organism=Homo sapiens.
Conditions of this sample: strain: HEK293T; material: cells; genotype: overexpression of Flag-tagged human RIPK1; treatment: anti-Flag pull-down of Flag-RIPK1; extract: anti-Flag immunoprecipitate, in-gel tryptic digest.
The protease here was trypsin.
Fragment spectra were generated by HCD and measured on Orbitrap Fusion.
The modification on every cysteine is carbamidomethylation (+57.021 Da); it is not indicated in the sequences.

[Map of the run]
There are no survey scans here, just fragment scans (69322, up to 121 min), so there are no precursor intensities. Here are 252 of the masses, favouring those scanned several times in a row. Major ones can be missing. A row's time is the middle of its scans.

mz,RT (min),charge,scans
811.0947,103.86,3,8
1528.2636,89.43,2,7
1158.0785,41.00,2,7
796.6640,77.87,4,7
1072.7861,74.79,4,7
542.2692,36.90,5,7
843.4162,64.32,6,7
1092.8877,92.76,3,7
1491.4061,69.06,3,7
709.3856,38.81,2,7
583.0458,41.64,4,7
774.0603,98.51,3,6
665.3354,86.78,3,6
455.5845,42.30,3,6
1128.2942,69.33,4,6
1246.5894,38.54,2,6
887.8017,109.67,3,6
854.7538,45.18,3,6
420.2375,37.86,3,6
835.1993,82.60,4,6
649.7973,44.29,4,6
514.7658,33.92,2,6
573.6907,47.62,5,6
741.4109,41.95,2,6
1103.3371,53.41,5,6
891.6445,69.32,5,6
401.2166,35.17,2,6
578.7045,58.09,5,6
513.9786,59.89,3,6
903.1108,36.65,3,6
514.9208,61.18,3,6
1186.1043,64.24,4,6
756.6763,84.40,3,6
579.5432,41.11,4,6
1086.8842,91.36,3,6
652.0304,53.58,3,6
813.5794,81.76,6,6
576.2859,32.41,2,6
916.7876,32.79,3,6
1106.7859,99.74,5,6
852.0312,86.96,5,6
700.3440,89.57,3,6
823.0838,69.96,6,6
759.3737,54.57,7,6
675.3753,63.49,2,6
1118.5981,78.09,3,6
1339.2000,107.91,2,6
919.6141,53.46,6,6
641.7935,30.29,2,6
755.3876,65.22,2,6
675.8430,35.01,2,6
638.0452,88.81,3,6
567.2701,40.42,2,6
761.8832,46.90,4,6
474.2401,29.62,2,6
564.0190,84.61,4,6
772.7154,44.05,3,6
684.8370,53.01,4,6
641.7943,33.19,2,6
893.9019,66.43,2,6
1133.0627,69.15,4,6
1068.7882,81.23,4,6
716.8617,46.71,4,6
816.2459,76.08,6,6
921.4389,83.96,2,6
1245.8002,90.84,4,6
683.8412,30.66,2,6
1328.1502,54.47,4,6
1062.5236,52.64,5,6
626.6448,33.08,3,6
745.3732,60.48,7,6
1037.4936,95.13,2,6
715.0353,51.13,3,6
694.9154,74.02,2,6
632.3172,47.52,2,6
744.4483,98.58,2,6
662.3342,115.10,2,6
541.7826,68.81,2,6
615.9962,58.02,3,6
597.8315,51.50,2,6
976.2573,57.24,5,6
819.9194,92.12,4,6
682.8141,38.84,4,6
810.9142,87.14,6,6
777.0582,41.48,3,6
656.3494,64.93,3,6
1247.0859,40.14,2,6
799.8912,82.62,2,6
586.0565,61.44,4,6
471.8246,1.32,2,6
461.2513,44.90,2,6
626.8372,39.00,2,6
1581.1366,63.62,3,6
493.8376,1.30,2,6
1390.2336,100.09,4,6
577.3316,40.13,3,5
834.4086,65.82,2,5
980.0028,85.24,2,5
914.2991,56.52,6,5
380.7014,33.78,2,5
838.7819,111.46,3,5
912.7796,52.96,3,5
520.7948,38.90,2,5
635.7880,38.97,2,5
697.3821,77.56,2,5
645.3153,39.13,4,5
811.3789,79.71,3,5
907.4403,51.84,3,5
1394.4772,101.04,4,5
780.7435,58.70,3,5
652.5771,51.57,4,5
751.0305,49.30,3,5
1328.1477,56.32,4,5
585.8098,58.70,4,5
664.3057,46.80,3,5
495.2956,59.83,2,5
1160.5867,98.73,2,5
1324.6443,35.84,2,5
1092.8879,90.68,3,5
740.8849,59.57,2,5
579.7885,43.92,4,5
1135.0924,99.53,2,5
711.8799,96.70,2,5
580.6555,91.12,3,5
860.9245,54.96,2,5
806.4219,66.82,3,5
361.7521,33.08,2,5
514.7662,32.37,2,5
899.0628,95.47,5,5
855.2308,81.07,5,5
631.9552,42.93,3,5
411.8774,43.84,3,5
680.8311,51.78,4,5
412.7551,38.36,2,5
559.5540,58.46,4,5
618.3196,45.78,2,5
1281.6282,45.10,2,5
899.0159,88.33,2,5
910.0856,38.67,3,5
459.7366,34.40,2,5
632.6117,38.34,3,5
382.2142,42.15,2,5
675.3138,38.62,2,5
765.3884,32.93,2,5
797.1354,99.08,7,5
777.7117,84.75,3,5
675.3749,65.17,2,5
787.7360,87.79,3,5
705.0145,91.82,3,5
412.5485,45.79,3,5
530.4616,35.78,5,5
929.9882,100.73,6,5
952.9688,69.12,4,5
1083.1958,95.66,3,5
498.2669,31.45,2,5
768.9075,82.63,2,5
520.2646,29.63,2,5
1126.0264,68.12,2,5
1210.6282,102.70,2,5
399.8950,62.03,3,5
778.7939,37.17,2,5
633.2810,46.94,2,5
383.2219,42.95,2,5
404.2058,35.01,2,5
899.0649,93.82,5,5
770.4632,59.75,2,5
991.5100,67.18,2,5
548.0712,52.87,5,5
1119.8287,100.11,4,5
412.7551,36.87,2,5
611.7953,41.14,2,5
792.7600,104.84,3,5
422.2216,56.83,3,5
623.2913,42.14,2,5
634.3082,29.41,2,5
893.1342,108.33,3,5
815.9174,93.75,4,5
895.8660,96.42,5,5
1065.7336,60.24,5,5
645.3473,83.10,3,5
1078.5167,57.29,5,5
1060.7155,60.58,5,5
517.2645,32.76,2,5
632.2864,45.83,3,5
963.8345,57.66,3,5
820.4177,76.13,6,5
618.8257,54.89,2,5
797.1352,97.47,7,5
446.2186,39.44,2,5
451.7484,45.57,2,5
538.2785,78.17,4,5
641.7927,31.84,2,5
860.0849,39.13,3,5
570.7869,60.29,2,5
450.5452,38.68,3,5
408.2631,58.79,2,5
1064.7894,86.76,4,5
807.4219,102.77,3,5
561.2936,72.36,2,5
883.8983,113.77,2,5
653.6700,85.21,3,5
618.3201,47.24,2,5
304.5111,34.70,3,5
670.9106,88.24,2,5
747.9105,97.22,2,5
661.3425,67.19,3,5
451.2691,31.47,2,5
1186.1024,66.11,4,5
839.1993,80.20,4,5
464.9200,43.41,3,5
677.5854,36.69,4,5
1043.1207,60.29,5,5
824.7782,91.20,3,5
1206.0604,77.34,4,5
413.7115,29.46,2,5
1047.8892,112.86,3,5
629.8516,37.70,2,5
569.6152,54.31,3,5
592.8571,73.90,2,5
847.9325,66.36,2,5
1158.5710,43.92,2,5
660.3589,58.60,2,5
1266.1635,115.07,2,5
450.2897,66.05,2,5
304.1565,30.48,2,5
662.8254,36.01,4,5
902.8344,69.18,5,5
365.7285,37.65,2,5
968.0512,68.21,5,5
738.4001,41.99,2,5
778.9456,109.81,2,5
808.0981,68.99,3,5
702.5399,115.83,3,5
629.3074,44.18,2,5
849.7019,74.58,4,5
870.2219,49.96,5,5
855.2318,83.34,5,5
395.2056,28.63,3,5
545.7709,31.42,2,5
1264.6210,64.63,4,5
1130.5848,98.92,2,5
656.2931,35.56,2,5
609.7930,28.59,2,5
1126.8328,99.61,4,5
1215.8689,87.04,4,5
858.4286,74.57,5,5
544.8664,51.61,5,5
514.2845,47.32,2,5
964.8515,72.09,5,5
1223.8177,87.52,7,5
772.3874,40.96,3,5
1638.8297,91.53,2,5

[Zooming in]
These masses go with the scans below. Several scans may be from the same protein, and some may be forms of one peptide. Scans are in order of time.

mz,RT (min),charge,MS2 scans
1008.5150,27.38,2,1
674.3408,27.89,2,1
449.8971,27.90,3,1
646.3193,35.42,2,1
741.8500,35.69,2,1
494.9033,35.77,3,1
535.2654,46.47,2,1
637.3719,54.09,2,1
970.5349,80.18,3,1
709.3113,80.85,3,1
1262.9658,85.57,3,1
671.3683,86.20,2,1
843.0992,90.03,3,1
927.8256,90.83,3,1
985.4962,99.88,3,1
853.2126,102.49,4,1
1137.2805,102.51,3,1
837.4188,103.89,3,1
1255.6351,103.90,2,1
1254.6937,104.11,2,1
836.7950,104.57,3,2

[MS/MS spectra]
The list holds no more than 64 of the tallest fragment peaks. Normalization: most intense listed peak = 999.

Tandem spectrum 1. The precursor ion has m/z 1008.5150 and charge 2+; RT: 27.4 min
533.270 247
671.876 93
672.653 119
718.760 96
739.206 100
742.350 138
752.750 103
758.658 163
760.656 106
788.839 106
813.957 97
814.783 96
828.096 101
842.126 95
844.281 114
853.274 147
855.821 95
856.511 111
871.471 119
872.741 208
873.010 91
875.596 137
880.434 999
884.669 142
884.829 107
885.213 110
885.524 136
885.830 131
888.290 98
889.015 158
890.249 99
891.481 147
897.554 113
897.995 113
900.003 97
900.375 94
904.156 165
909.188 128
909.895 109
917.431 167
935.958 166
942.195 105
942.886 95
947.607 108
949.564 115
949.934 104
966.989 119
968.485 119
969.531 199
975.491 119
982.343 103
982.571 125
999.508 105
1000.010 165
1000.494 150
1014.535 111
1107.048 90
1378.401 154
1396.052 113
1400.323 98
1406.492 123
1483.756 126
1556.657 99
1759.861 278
Best hit: KQPGSSTSSSSHLAKPSSSR, 0.60
From: ORC ubiquitin ligase 1 (OBI1, Q5W0B1), if the peptide is right
Identified fragments: y(18) 2+ 880.43; y(18) 1759.86; y(5) 533.27; y(19)-NH3 2+ 935.96; precursor-NH3 2+ 1000.01; b(15) 1483.76; precursor-H2O 2+ 999.51

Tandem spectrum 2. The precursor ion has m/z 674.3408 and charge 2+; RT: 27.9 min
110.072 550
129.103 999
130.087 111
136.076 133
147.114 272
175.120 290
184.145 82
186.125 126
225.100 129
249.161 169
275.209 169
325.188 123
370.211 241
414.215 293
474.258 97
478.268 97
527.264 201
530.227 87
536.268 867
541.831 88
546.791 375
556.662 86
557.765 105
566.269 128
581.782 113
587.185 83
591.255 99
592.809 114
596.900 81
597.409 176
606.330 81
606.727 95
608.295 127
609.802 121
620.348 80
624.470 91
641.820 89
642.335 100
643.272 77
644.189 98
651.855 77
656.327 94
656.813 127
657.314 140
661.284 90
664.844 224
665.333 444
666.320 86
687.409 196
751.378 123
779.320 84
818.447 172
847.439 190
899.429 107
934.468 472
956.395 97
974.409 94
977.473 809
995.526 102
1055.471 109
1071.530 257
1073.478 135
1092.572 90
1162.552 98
Best hit: YLHSCPESVKK, 0.99
From: 5'-nucleotidase domain-containing protein 1 (NT5DC1, Q5TFE4)
Identified fragments: y(1)-H2O 129.10; y(9) 2+ 536.27; immonium H 110.07; y(8) 934.47; precursor-H2O 2+ 665.33; b(3) 414.22; y(1) 147.11; y(9) 1071.53; y(9)-H2O 2+ 527.26; y(6) 687.41; y(7) 847.44; a(2) 249.16; y(2) 275.21; b(9) 1073.48; immonium Y 136.08; HS internal 225.10; y(10) 2+ 592.81; y(1)-NH3 130.09; b(9)-H2O 1055.47; b(8)-H2O 956.40; b(8) 974.41; b(5) 661.28; b(5)-H2O 643.27

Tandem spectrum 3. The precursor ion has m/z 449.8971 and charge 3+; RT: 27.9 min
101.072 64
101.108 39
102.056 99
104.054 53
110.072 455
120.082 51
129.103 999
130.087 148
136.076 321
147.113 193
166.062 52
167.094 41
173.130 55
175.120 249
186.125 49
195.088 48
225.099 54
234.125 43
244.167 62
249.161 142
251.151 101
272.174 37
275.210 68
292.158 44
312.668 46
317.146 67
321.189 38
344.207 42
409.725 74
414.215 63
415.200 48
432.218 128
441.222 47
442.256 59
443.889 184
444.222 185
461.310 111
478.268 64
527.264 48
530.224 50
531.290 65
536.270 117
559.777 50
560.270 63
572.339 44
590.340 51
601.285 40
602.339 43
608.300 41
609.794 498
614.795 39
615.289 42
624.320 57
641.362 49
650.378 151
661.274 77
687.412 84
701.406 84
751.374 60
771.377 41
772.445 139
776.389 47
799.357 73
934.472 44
Same neutral mass as scan 2, at another charge and at about the same time. Shared peaks include scan 2's b(3), b(5), y(1), y(2), y(6), y(8) and y(9) 2+.
Best hit: YLHSCPESVKK, 0.99
From: 5'-nucleotidase domain-containing protein 1 (NT5DC1, Q5TFE4)
Identified fragments: y(1)-H2O 129.10; immonium H 110.07; immonium Y 136.08; y(1) 147.11; precursor-NH3 3+ 444.22; precursor-H2O 3+ 443.89; y(1)-NH3 130.09; a(2) 249.16; y(9) 2+ 536.27; y(4) 461.31; immonium E 102.06; y(6) 687.41; b(5) 661.27; y(2) 275.21; b(3) 414.22; y(9)-H2O 2+ 527.26; y(5)-H2O 572.34; y(8) 934.47; y(6) 2+ 344.21; b(10) 2+ 601.29; immonium K 101.11

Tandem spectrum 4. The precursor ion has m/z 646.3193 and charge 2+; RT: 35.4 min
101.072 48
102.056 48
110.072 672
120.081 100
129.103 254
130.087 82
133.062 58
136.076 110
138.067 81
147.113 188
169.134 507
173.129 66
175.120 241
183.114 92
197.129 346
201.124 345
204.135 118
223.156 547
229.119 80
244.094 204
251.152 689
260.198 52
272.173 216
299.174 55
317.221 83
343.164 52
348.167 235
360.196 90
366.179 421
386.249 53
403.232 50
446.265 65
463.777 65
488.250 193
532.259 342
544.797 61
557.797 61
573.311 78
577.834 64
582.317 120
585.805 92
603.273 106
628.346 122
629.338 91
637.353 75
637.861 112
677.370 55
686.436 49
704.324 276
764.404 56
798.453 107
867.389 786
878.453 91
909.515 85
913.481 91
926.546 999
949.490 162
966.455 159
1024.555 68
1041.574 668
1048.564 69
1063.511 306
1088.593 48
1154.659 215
Best hit: EVPVYTDSEPR, 0.99
From: Constitutive coactivator of peroxisome proliferator-activated receptor gamma (FAM120B, Q96EK7)
Identified fragments: y(7) 867.39; a(2) 201.12; y(9) 2+ 532.26; y(9) 1063.51; y(6) 704.32; y(1) 175.12; y(2) 272.17; y(4) 488.25; y(8) 966.46; immonium Y 136.08; y(5) 603.27; PVY internal 360.20; b(2) 229.12; a(1) 102.06
Likely co-fragmented peptide: HLDPIRENLGK/2 at m/z 646.36, with y(1) 147.11; y(2) 204.14; b(2) 251.15; y(3) 317.22; b(3) 366.18; y(8) 926.55; y(9) 1041.57; b(9) 1088.59; y(10) 1154.66

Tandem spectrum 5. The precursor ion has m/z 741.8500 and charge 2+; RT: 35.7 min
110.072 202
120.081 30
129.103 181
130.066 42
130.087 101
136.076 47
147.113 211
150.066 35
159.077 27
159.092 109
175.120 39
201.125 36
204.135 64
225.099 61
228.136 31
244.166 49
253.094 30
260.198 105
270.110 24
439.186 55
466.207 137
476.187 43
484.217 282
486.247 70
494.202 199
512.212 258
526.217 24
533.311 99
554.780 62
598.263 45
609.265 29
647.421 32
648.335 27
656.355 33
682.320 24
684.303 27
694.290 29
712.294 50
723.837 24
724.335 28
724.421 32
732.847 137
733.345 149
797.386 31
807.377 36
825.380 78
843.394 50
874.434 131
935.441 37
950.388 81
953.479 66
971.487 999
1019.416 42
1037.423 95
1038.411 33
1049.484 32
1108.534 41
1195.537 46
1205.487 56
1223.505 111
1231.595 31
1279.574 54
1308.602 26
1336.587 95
Best hit: GTESHPPEDSWLK, 0.99
From: TGF-beta-activated kinase 1 and MAP3K7-binding protein 1 (TAB1, Q15750)
Identified fragments: y(8) 971.49; a(5) 484.22; b(5) 512.21; y(1) 147.11; immonium H 110.07; b(5)-H2O 494.20; y(1)-H2O 129.10; precursor-H2O 2+ iso1 733.35; precursor-H2O 2+ 732.85; y(7) 874.43; b(11) 1223.51; immonium W 159.09; y(2) 260.20; y(1)-NH3 130.09; y(4) 533.31; b(10) 1037.42; b(12) 1336.59; b(9) 950.39; y(8) 2+ 486.25; y(8)-H2O 953.48; y(9) 2+ 554.78; SH internal 225.10; b(11)-H2O 1205.49; PPED internal 439.19; PPEDSW internal 712.29; b(10)-H2O 1019.42; b(6) 609.27; y(5) 648.34; b(2) 159.08; b(3)-H2O 270.11; PPEDS internal 526.22

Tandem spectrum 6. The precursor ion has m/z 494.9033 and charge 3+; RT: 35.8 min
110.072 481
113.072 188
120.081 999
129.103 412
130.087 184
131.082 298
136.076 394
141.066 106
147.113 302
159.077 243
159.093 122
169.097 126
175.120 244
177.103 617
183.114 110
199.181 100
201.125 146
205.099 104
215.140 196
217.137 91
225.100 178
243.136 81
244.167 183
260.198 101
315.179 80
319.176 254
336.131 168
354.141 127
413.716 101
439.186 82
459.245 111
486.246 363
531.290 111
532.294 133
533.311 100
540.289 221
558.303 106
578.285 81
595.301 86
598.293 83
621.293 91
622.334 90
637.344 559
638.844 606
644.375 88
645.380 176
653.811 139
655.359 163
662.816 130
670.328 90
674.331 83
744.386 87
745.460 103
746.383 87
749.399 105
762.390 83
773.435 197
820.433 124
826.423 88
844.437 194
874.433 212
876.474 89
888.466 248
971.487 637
The same neutral mass as scan 5, in a different charge state and at about the same time. Shared peaks include that scan's b(2), y(1), y(2), y(4), y(7), y(8) and y(8) 2+.
Best hit: GTESHPPEDSWLK, 0.99
From: TGF-beta-activated kinase 1 and MAP3K7-binding protein 1 (TAB1, Q15750)
Identified fragments: y(8) 971.49; immonium H 110.07; y(1)-H2O 129.10; y(8) 2+ 486.25; y(1) 147.11; a(2) 131.08; b(2) 159.08; y(7) 874.43; y(1)-NH3 130.09; ESH-H2O internal 336.13; y(11)-H2O 2+ 653.81; y(11) 2+ 662.82; ESH internal 354.14; immonium W 159.09; b(2)-H2O 141.07; y(2) 260.20; y(4) 533.31; y(10) 2+ 598.29; PPED internal 439.19

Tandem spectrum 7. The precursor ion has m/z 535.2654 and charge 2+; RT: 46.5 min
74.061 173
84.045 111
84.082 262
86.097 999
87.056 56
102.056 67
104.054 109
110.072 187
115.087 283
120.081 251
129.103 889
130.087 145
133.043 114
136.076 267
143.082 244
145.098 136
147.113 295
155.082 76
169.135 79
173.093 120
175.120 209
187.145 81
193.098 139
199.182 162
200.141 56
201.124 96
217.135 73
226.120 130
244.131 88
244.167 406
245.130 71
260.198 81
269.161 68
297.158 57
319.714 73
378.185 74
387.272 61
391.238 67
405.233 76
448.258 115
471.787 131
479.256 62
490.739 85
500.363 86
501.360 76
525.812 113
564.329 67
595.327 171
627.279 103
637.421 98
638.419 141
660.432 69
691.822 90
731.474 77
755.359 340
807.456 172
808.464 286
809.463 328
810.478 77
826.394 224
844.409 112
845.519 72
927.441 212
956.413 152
Best hit: AATACFGFPK, 0.99
From: tRNA (adenine(58)-N(1))-methyltransferase non-catalytic subunit TRM6 (TRMT6, Q9UJA5)
Identified fragments: y(1)-H2O 129.10; y(2) 244.17; y(6) 755.36; y(1) 147.11; a(2) 115.09; immonium K-NH3 84.08; immonium F 120.08; b(2) 143.08; y(7) 826.39; y(8) 927.44; immonium T 74.06; y(5) 595.33; y(1)-NH3 130.09; b(3)-H2O 226.12; y(4) 448.26; immonium C(cam) 133.04; b(3) 244.13; y(9)-H2O 2+ 490.74; y(6) 2+ 378.19; y(3) 391.24; b(4)-H2O 297.16

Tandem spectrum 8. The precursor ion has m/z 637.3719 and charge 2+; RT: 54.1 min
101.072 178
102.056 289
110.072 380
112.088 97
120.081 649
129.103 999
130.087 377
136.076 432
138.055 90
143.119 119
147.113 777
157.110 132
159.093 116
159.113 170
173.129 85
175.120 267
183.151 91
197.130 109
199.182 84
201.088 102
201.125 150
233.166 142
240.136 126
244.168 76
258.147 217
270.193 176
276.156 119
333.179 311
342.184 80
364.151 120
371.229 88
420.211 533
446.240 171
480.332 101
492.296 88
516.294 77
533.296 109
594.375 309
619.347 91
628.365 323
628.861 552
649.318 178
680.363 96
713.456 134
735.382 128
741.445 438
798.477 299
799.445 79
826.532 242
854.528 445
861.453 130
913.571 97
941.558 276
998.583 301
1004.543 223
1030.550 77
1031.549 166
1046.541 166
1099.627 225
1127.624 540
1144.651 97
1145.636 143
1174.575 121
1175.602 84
Best hit: RLPLNFLSGEK, 0.99
From: N-alpha-acetyltransferase 15, NatA auxiliary subunit (NAA15, Q9BXJ9)
Identified fragments: y(1)-H2O 129.10; y(1) 147.11; immonium F 120.08; precursor-NH3 2+ 628.86; b(10) 1127.62; y(4) 420.21; b(7) 854.53; b(6) 741.45; y(1)-NH3 130.09; precursor-H2O 2+ 628.37; y(3) 333.18; b(5) 594.38; b(9) 998.58; immonium E 102.06; b(8) 941.56; a(7) 826.53; y(10)-H2O 1099.63; y(9) 1004.54; y(2)-H2O 258.15; b(2) 270.19; LS internal 201.13; y(2) 276.16; y(5) 533.30; b(4) 480.33; a(8) 913.57; immonium R-NH3 112.09; y(6) 680.36; b(6) 2+ 371.23; LS-CO internal 173.13

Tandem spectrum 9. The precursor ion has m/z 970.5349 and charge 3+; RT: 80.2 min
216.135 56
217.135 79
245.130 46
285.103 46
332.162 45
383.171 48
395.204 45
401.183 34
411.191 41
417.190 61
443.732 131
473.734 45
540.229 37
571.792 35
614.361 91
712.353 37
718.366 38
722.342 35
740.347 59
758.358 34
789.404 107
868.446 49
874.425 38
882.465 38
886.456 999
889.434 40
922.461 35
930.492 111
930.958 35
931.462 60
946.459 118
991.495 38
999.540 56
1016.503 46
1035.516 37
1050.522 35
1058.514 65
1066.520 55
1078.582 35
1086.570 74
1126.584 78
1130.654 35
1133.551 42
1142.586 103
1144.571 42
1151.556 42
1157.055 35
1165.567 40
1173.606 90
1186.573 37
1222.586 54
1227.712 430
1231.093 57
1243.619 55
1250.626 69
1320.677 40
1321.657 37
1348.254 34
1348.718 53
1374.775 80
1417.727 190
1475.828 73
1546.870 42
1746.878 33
Best hit: SKPSDLASTYTVLATFPSISAAQNALKK, 0.90
From: R3H domain-containing protein 1 (R3HDM1, Q15032)
Identified fragments: y(12) 1227.71; b(14)-NH3 1417.73; y(12) 2+ 614.36; y(13) 1374.78; y(14) 1475.83; b(12) 1250.63; b(2) 216.14; FPS internal 332.16; b(11)-H2O 1133.55; b(11) 1151.56; y(15) 1546.87; b(10) 1050.52; y(11) 1130.65

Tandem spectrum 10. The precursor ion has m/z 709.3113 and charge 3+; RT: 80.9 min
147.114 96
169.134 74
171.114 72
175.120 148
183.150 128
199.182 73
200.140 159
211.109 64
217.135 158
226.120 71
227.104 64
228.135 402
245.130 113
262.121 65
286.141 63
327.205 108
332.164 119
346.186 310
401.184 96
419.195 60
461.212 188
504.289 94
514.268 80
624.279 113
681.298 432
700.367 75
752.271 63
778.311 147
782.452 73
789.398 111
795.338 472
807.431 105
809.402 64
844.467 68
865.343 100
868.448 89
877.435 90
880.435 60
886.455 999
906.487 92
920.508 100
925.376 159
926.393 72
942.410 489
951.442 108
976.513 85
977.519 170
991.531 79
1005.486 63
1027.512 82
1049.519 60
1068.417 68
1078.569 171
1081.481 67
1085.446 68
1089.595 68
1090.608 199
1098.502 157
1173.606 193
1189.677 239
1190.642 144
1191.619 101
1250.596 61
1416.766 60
Best hit: SENNCFLYGVFNGYDGNR, 0.99
From: TGF-beta-activated kinase 1 and MAP3K7-binding protein 1 (TAB1, Q15750)
Identified fragments: y(8) 942.41; y(7) 795.34; y(6) 681.30; y(3) 346.19; y(4) 461.21; y(8)-NH3 925.38; y(10) 1098.50; y(1) 175.12; y(7)-NH3 778.31; y(5) 624.28; b(9) 1085.45; b(9)-NH3 1068.42; y(10)-NH3 1081.48; b(6) 752.27

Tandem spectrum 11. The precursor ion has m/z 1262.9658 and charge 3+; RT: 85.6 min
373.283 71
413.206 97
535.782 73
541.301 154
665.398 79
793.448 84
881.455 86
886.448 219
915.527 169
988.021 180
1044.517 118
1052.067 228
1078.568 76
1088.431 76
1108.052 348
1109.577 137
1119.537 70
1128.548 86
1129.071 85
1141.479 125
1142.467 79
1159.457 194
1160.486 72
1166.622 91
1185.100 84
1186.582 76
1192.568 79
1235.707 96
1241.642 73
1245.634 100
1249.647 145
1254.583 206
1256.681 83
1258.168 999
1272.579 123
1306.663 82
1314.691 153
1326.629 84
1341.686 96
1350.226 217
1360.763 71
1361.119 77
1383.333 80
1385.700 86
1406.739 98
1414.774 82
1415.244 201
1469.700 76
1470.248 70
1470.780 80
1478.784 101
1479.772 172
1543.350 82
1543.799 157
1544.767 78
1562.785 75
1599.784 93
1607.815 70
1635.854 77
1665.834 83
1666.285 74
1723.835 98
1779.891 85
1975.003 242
Best hit: TLENDEEQEALPSLDKPGWYSQGNAVHLYELLK, 0.90
From: 5'-nucleotidase domain-containing protein 1 (NT5DC1, Q5TFE4)
Identified fragments: y(22) 2+ 1258.17; y(17) 1975.00; y(18) 2+ 1052.07; y(24) 2+ 1350.23; b(10) 1159.46; y(17) 2+ 988.02; y(7) 915.53; PSLDK internal 541.30; y(23) 2+ 1314.69; y(22)-NH3 2+ 1249.65; y(19) 2+ 1109.58; b(10)-H2O 1141.48; b(11) 1272.58; y(26) 2+ 1478.78; PSLD internal 413.21; y(24)-NH3 2+ 1341.69; y(11) 1256.68; y(5) 665.40; b(10)-NH3 1142.47; b(9) 1088.43; y(3) 373.28; y(26)-NH3 2+ 1470.25; y(28) 2+ 1607.82

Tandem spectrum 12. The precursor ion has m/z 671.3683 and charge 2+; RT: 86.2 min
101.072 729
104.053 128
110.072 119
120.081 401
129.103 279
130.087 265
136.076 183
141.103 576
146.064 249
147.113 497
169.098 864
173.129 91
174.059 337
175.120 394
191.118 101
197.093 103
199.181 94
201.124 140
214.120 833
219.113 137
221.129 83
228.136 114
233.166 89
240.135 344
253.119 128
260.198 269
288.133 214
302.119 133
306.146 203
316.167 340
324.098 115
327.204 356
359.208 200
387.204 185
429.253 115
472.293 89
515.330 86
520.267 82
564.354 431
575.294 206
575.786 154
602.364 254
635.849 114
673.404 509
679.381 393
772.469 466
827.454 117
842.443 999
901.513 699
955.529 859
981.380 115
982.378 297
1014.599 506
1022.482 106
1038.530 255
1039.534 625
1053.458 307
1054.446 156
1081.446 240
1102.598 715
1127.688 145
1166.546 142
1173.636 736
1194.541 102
Best hit: APAFLYDIYLR, 0.99
From: Fatty acyl-CoA reductase 1 (FAR1, Q8WVX9)
Identified fragments: y(6) 842.44; b(2) 169.10; y(7) 955.53; y(9) 1173.64; y(8) 1102.60; a(2) 141.10; y(4) 564.35; immonium F 120.08; y(1) 175.12; y(5) 679.38; b(3) 240.14; PAF internal 316.17; a(4) 359.21; b(4) 387.20; immonium Y 136.08; PAFL internal 429.25; y(10) 2+ 635.85
Likely co-fragmented peptide: VNILEVASGAVLR/2 at m/z 670.90, with b(2) 214.12; b(3) 327.20; y(5) 515.33; y(6) 602.36; y(7) 673.40; y(8) 772.47; y(9) 901.51; y(10) 1014.60; y(11) 1127.69

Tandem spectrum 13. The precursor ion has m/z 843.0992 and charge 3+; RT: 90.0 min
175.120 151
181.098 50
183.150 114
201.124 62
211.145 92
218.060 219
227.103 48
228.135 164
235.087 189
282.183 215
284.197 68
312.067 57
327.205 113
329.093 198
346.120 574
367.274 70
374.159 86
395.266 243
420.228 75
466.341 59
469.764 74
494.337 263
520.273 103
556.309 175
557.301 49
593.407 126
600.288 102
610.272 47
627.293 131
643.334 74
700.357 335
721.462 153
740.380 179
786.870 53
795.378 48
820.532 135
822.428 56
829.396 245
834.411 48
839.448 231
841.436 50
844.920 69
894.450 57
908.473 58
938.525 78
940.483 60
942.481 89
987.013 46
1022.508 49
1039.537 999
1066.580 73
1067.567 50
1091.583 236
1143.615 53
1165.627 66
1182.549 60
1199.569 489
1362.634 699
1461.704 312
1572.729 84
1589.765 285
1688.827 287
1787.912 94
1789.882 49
Best hit: CGQPLALVVQVYCPLEGSPFHR, 0.99
From: Programmed cell death protein 2-like (PDCD2L, Q9BRP1)
Identified fragments: y(9) 1039.54; y(11) 1362.63; b(3) 346.12; y(10) 1199.57; y(6) 700.36; y(12) 1461.70; y(14) 1688.83; y(13) 1589.77; PLALV internal 494.34; y(7) 829.40; PLAL internal 395.27; y(19) 2+ 1091.58; b(8) 839.45; b(2) 218.06; PLA internal 282.18; b(3)-NH3 329.09; b(7) 740.38; y(4) 556.31; VQ internal 228.14; y(1) 175.12; b(6) 627.29; PLALVV internal 593.41; PL-CO internal 183.15; VVQ internal 327.21; y(9) 2+ 520.27; y(10) 2+ 600.29; y(15) 1787.91; PL internal 211.15; y(8) 942.48; y(13)-NH3 1572.73; b(9) 938.53; y(5) 643.33; b(10) 1066.58; y(14) 2+ 844.92; ALV internal 284.20; y(10)-NH3 1182.55; y(15) 2+ 894.45; b(8)-NH3 822.43; y(13)-NH3 2+ 786.87; y(9)-NH3 1022.51; y(13) 2+ 795.38; b(6)-NH3 610.27

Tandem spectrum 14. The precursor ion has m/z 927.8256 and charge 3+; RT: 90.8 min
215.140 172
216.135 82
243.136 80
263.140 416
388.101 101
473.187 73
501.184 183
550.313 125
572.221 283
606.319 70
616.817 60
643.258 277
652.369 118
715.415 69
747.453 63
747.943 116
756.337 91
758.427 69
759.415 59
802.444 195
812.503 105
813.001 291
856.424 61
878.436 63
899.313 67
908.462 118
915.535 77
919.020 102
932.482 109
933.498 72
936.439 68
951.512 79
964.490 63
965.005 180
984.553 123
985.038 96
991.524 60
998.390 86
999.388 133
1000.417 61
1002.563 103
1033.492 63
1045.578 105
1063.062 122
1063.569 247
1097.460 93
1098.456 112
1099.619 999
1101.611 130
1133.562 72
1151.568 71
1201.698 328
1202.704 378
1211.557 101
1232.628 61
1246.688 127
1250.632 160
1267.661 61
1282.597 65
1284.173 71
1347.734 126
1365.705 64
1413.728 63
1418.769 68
Compared with scan 9, this peptide measures about 128.13 Da lighter. Recurring here: scan 9's b(2), b(11) and b(12). Moved by the same mass: scan 9's y(15) to 1418.77 (y(14) here).
Best hit: SKPSDLASTYTVLATFPSISAAQNALK, 0.90
From: R3H domain-containing protein 1 (R3HDM1, Q15032)
Identified fragments: y(11) 1099.62; y(8) 802.44; b(12) 1250.63; y(12) 1246.69; y(13) 1347.73; y(11) 2+ 550.31; y(10)-H2O 984.55; y(10) 1002.56; b(2) 216.14; y(9) 915.54; b(11)-H2O 1133.56; b(11) 1151.57; y(7) 715.42; y(14) 1418.77; b(10)-NH3 1033.49; b(12)-H2O 1232.63; b(12)-H2O 2+ 616.82

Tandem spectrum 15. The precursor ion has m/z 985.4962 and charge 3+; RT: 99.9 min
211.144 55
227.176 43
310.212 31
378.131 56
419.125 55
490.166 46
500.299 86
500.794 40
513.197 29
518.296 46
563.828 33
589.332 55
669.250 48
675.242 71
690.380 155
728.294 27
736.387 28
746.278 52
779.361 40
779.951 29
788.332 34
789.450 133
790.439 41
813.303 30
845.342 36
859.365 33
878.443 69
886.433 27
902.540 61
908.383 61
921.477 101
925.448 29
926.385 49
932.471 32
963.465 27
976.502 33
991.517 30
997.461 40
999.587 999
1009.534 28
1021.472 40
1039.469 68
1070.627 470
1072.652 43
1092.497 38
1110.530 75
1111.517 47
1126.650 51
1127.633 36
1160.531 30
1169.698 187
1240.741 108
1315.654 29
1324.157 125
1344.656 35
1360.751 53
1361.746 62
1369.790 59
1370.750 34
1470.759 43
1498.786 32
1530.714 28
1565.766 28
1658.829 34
Best hit: FDDYQGSLLAGQCEEAVAPLVTATIER via the M+1 peak, 0.90
From: LanC-like protein 3 (LANCL3, Q6ZV70)
Identified fragments: y(9) 999.59; y(10) 1070.63; y(11) 1169.70; y(6) 690.38; y(7) 789.45; y(12) 1240.74; y(9) 2+ 500.30; b(10) 1110.53; b(9) 1039.47; y(8) 902.54; b(8)-H2O 908.38; y(13) 1369.79; b(3) 378.13; y(5) 589.33; CEE internal 419.13; PL internal 211.14; b(8) 926.39; b(5) 669.25; CEEA internal 490.17; y(4) 518.30; LL internal 227.18; b(9)-H2O 1021.47; b(10)-H2O 1092.50; y(15) 1658.83; y(14) 1498.79; PLV internal 310.21; b(7) 813.30

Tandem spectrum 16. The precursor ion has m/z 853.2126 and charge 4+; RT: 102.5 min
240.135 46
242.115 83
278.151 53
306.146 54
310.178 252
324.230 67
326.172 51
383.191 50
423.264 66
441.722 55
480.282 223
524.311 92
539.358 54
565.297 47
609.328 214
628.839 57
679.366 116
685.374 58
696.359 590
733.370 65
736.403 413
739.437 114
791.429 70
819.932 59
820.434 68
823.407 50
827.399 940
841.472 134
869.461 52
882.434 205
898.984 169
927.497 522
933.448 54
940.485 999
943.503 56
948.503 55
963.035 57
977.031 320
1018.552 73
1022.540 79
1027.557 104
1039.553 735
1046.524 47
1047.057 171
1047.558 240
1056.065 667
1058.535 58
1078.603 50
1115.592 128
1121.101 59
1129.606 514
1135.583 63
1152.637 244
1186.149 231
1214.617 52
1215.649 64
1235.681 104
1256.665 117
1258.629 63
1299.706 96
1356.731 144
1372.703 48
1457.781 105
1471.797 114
Best hit: SKPIIAEPEIHGAQPLDGVTGFLVLMSEGLYK, 0.99
From: TGF-beta-activated kinase 1 and MAP3K7-binding protein 1 (TAB1, Q15750)
Identified fragments: y(8) 940.49; y(7) 827.40; y(9) 1039.55; b(21) 2+ 1056.07; y(6) 696.36; b(18) 2+ 927.50; b(22) 2+ 1129.61; b(14) 2+ 736.40; b(19) 2+ 977.03; y(2) 310.18; y(10) 1152.64; b(21)-NH3 2+ 1047.56; b(23) 2+ 1186.15; y(4) 480.28; y(5) 609.33; b(21)-H2O 2+ 1047.06; b(17) 2+ 898.98; y(12) 1356.73; b(16) 2+ 841.47; b(14) 1471.80; b(7) 739.44; y(13) 1457.78; b(24) 2+ 1235.68; b(20) 2+ 1027.56; y(11) 1299.71; PIIAE internal 524.31; y(9)-NH3 1022.54; b(20)-H2O 2+ 1018.55; PII internal 324.23; y(3) 423.26; b(20) 3+ 685.37; b(9)-NH3 948.50; TGF internal 306.15; b(5) 539.36; PLD internal 326.17; PLDG internal 383.19

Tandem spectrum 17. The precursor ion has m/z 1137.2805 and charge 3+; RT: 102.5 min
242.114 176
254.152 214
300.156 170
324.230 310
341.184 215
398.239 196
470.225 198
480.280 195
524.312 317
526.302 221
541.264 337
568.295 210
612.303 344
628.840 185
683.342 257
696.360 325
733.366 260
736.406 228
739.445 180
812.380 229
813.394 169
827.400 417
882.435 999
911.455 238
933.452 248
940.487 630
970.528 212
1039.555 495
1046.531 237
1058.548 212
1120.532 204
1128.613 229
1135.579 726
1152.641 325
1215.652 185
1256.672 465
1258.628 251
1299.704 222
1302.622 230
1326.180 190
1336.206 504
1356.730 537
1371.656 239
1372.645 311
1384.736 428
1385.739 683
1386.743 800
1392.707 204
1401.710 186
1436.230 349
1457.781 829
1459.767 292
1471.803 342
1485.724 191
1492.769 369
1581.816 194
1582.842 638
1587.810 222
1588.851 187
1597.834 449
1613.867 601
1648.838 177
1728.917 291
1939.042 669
The same neutral mass as scan 16, in a different charge state and at about the same time. Shared peaks include scan 16's y(6), y(7), y(8), y(9), y(10), y(11), y(12) and y(13).
Best hit: SKPIIAEPEIHGAQPLDGVTGFLVLMSEGLYK, 0.99
From: TGF-beta-activated kinase 1 and MAP3K7-binding protein 1 (TAB1, Q15750)
Identified fragments: y(13) 1457.78; y(18) 1939.04; y(8) 940.49; y(15) 1613.87; y(12) 1356.73; y(25) 2+ 1336.21; y(9) 1039.56; y(30) 2+ 1597.83; y(7) 827.40; y(28) 2+ 1492.77; y(27) 2+ 1436.23; b(14) 1471.80; y(6) 696.36; y(10) 1152.64; PIIAE internal 524.31; PII internal 324.23; y(16) 1728.92; b(14) 2+ 736.41; y(11) 1299.70; y(4) 480.28; y(30)-H2O 2+ 1588.85; b(7) 739.45; EGL internal 300.16

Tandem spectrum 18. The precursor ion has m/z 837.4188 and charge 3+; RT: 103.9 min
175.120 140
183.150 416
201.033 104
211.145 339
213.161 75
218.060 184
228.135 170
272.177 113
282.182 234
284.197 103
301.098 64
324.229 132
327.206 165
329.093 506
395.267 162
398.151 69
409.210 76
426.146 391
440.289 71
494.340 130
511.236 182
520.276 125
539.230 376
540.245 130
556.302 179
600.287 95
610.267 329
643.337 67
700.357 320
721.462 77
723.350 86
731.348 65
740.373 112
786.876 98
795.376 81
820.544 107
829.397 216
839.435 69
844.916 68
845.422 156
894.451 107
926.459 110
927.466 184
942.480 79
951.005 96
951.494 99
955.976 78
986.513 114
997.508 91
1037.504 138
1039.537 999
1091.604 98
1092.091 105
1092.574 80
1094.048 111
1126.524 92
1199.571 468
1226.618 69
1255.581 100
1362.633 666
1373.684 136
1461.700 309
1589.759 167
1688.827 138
Relative to scan 13, the neutral mass is about 17.04 Da lighter. Recurring here: that scan's y(10) 2+, y(11), y(12), y(13), y(13) 2+, y(14), y(14) 2+ and y(15) 2+. Shifted by that mass: that scan's b(6) to 610.27, b(7) to 723.35.
Best hit: CGQ(-17.03)PLALVVQVYCPLEGSPFHR, 0.75
From: Programmed cell death protein 2-like (PDCD2L, Q9BRP1), if the peptide is right
Identified fragments: y(9) 1039.54; y(11) 1362.63; b(3) 329.09; y(10) 1199.57; PL-CO internal 183.15; b(4) 426.15; b(5) 539.23; PL internal 211.15; b(6) 610.27; y(6) 700.36; y(12) 1461.70; PLA internal 282.18; y(7) 829.40; b(2) 218.06; a(5) 511.24; y(4) 556.30; VQ internal 228.14; y(13) 1589.76; VVQ internal 327.21; PLAL internal 395.27; y(1) 175.12; y(14) 1688.83; y(9) 2+ 520.28; y(17) 2+ 986.51; y(15) 2+ 894.45; ALV internal 284.20; y(13)-NH3 2+ 786.88; y(10) 2+ 600.29; b(7) 723.35; y(13) 2+ 795.38; y(8) 942.48; LV internal 213.16; LVVQ internal 440.29; a(4) 398.15; y(14) 2+ 844.92; y(5) 643.34; y(12) 2+ 731.35; a(3) 301.10

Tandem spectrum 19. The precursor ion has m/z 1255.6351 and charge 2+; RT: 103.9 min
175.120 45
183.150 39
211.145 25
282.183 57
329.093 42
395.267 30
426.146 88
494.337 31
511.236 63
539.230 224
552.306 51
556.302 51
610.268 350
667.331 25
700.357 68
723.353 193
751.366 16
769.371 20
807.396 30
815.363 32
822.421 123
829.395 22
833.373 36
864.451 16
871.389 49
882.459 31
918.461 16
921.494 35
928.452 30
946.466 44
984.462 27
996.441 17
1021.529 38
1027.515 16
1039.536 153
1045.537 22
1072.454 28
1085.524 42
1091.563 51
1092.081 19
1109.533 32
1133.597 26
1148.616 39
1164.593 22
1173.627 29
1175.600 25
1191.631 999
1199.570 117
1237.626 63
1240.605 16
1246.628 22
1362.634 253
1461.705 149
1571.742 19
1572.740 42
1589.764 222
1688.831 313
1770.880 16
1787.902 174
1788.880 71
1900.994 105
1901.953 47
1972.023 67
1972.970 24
Compared with scan 13, the neutral mass is about 17.02 Da lighter. Shared peaks include scan 13's y(7), y(9), y(10), y(11), y(12), y(13), y(14) and y(15). Shifted by that mass: scan 13's b(3) to 329.09, b(6) to 610.27, b(7) to 723.35, b(8) to 822.42, b(9) to 921.49.
Best hit: CGQ(-17.03)PLALVVQVYCPLEGSPFHR, 0.75
From: Programmed cell death protein 2-like (PDCD2L, Q9BRP1), if the peptide is right
Identified fragments: b(6) 610.27; y(14) 1688.83; y(11) 1362.63; b(5) 539.23; y(13) 1589.76; b(7) 723.35; y(15) 1787.90; y(9) 1039.54; y(12) 1461.71; b(8) 822.42; y(10) 1199.57; y(16) 1900.99; b(4) 426.15; y(6) 700.36; y(17) 1972.02; a(5) 511.24; PLA internal 282.18; y(4) 556.30; y(1) 175.12; y(13)-NH3 1572.74; b(3) 329.09; b(11) 1148.62; PL-CO internal 183.15; y(9)-H2O 1021.53; b(9) 921.49; PLALV internal 494.34; PLAL internal 395.27; PL internal 211.15; y(21) 2+ 1175.60; precursor-H2O 2+ 1246.63; y(7) 829.40; y(13)-H2O 1571.74; y(15)-NH3 1770.88

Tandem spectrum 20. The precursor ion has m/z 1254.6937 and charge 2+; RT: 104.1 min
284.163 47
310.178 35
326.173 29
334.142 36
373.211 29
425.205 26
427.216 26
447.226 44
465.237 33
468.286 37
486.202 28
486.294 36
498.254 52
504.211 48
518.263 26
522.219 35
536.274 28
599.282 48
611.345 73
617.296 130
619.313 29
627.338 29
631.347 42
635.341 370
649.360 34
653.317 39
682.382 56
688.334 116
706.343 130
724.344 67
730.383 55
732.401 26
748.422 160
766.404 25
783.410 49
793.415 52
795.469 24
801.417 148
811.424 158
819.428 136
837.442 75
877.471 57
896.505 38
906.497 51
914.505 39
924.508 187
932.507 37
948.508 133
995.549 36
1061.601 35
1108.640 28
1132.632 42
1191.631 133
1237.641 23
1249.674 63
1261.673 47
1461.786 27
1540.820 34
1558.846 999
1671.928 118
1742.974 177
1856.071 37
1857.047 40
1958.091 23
Best hit: ISTYSTIAIPSIEAIAELPLDYK, 0.99
From: 5'-nucleotidase domain-containing protein 1 (NT5DC1, Q5TFE4)
Identified fragments: y(14) 1558.85; y(5) 635.34; y(16) 1742.97; y(6) 748.42; b(8)-H2O 819.43; y(8) 948.51; y(15) 1671.93; b(8) 837.44; PSIEAI internal 611.35; y(7) 877.47; b(3)-H2O 284.16; y(11) 1261.67; b(4)-H2O 447.23; y(11) 2+ 631.35; y(10) 1132.63; b(6) 653.32; b(9)-H2O 932.51; y(17) 1856.07; y(9) 1061.60; y(2) 310.18; y(14)-H2O 1540.82; b(4) 465.24; PLD internal 326.17; STIA internal 373.21; y(13) 1461.79; y(3) 425.21; b(7) 766.40

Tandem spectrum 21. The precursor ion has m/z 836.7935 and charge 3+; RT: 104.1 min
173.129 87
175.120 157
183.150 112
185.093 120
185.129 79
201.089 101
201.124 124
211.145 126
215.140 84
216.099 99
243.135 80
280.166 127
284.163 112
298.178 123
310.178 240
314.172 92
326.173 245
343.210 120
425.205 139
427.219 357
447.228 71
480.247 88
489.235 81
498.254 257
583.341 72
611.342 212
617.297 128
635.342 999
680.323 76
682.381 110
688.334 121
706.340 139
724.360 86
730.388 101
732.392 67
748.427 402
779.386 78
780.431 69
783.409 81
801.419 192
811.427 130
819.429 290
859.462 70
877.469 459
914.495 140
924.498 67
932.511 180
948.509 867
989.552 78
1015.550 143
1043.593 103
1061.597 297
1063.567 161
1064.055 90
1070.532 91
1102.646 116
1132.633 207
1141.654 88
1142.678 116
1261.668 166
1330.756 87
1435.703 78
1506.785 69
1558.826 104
Same neutral mass as scan 20, at another charge and at about the same time. The peaks in common include scan 20's y(5), y(6), y(7), y(8), y(9), y(10), y(11) and y(14).
Best hit: ISTYSTIAIPSIEAIAELPLDYK, 0.95
From: 5'-nucleotidase domain-containing protein 1 (NT5DC1, Q5TFE4)
Identified fragments: y(5) 635.34; y(8) 948.51; y(7) 877.47; y(6) 748.43; PSIE internal 427.22; y(9) 1061.60; b(8)-H2O 819.43; PSIEA internal 498.25; PLD internal 326.17; y(2) 310.18; PSIEAI internal 611.34; y(10) 1132.63; b(9)-H2O 932.51; y(11) 1261.67; y(3) 425.21; IPS-H2O internal 280.17; IP internal 211.15; b(2) 201.12; IPS internal 298.18; PS internal 185.09; IP-CO internal 183.15; b(3)-H2O 284.16; y(14) 1558.83; y(9)-H2O 1043.59; EA internal 201.09; IEA internal 314.17; a(2) 173.13; TI internal 215.14; PLDY internal 489.24; IE internal 243.14; IA internal 185.13; b(4)-H2O 447.23; y(7)-H2O 859.46

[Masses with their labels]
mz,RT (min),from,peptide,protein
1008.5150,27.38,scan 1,KQPGSSTSSSSHLAKPSSSR (uncertain),"OBI1, if the peptide is right"
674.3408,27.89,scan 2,YLHSCPESVKK,NT5DC1
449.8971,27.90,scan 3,YLHSCPESVKK,NT5DC1
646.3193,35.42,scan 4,EVPVYTDSEPR,FAM120B
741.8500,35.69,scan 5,GTESHPPEDSWLK,TAB1
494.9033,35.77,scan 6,GTESHPPEDSWLK,TAB1
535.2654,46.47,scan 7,AATACFGFPK,TRMT6
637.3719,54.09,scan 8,RLPLNFLSGEK,NAA15
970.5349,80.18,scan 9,SKPSDLASTYTVLATFPSISAAQNALKK,R3HDM1
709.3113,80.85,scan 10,SENNCFLYGVFNGYDGNR,TAB1
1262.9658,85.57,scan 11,TLENDEEQEALPSLDKPGWYSQGNAVHLYELLK,NT5DC1
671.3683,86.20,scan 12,APAFLYDIYLR,FAR1
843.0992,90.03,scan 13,CGQPLALVVQVYCPLEGSPFHR,PDCD2L
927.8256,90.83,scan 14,SKPSDLASTYTVLATFPSISAAQNALK,R3HDM1
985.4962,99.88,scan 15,FDDYQGSLLAGQCEEAVAPLVTATIER via the M+1 peak,LANCL3
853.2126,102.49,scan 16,SKPIIAEPEIHGAQPLDGVTGFLVLMSEGLYK,TAB1
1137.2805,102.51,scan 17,SKPIIAEPEIHGAQPLDGVTGFLVLMSEGLYK,TAB1
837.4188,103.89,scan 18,CGQ(-17.03)PLALVVQVYCPLEGSPFHR (uncertain),"PDCD2L, if the peptide is right"
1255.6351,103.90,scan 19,CGQ(-17.03)PLALVVQVYCPLEGSPFHR (uncertain),"PDCD2L, if the peptide is right"
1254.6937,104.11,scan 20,ISTYSTIAIPSIEAIAELPLDYK,NT5DC1
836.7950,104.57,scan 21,ISTYSTIAIPSIEAIAELPLDYK,NT5DC1

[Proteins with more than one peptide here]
- Scans 2, 3, 11, 20 and 21: 3 peptides of 5'-nucleotidase domain-containing protein 1 (NT5DC1, Q5TFE4). These scans cover residues 193-203, 266-298 and 402-424 of its 455 residues.
- Scans 5, 6, 10, 16 and 17: 3 peptides of TGF-beta-activated kinase 1 and MAP3K7-binding protein 1 (TAB1, Q15750). These scans cover residues 43-55, 58-75 and 263-294 of its 504 residues.
- Scans 9 and 14: 2 peptides of R3H domain-containing protein 1 (R3HDM1, Q15032). These scans cover residues 1044-1071 of its 1099 residues.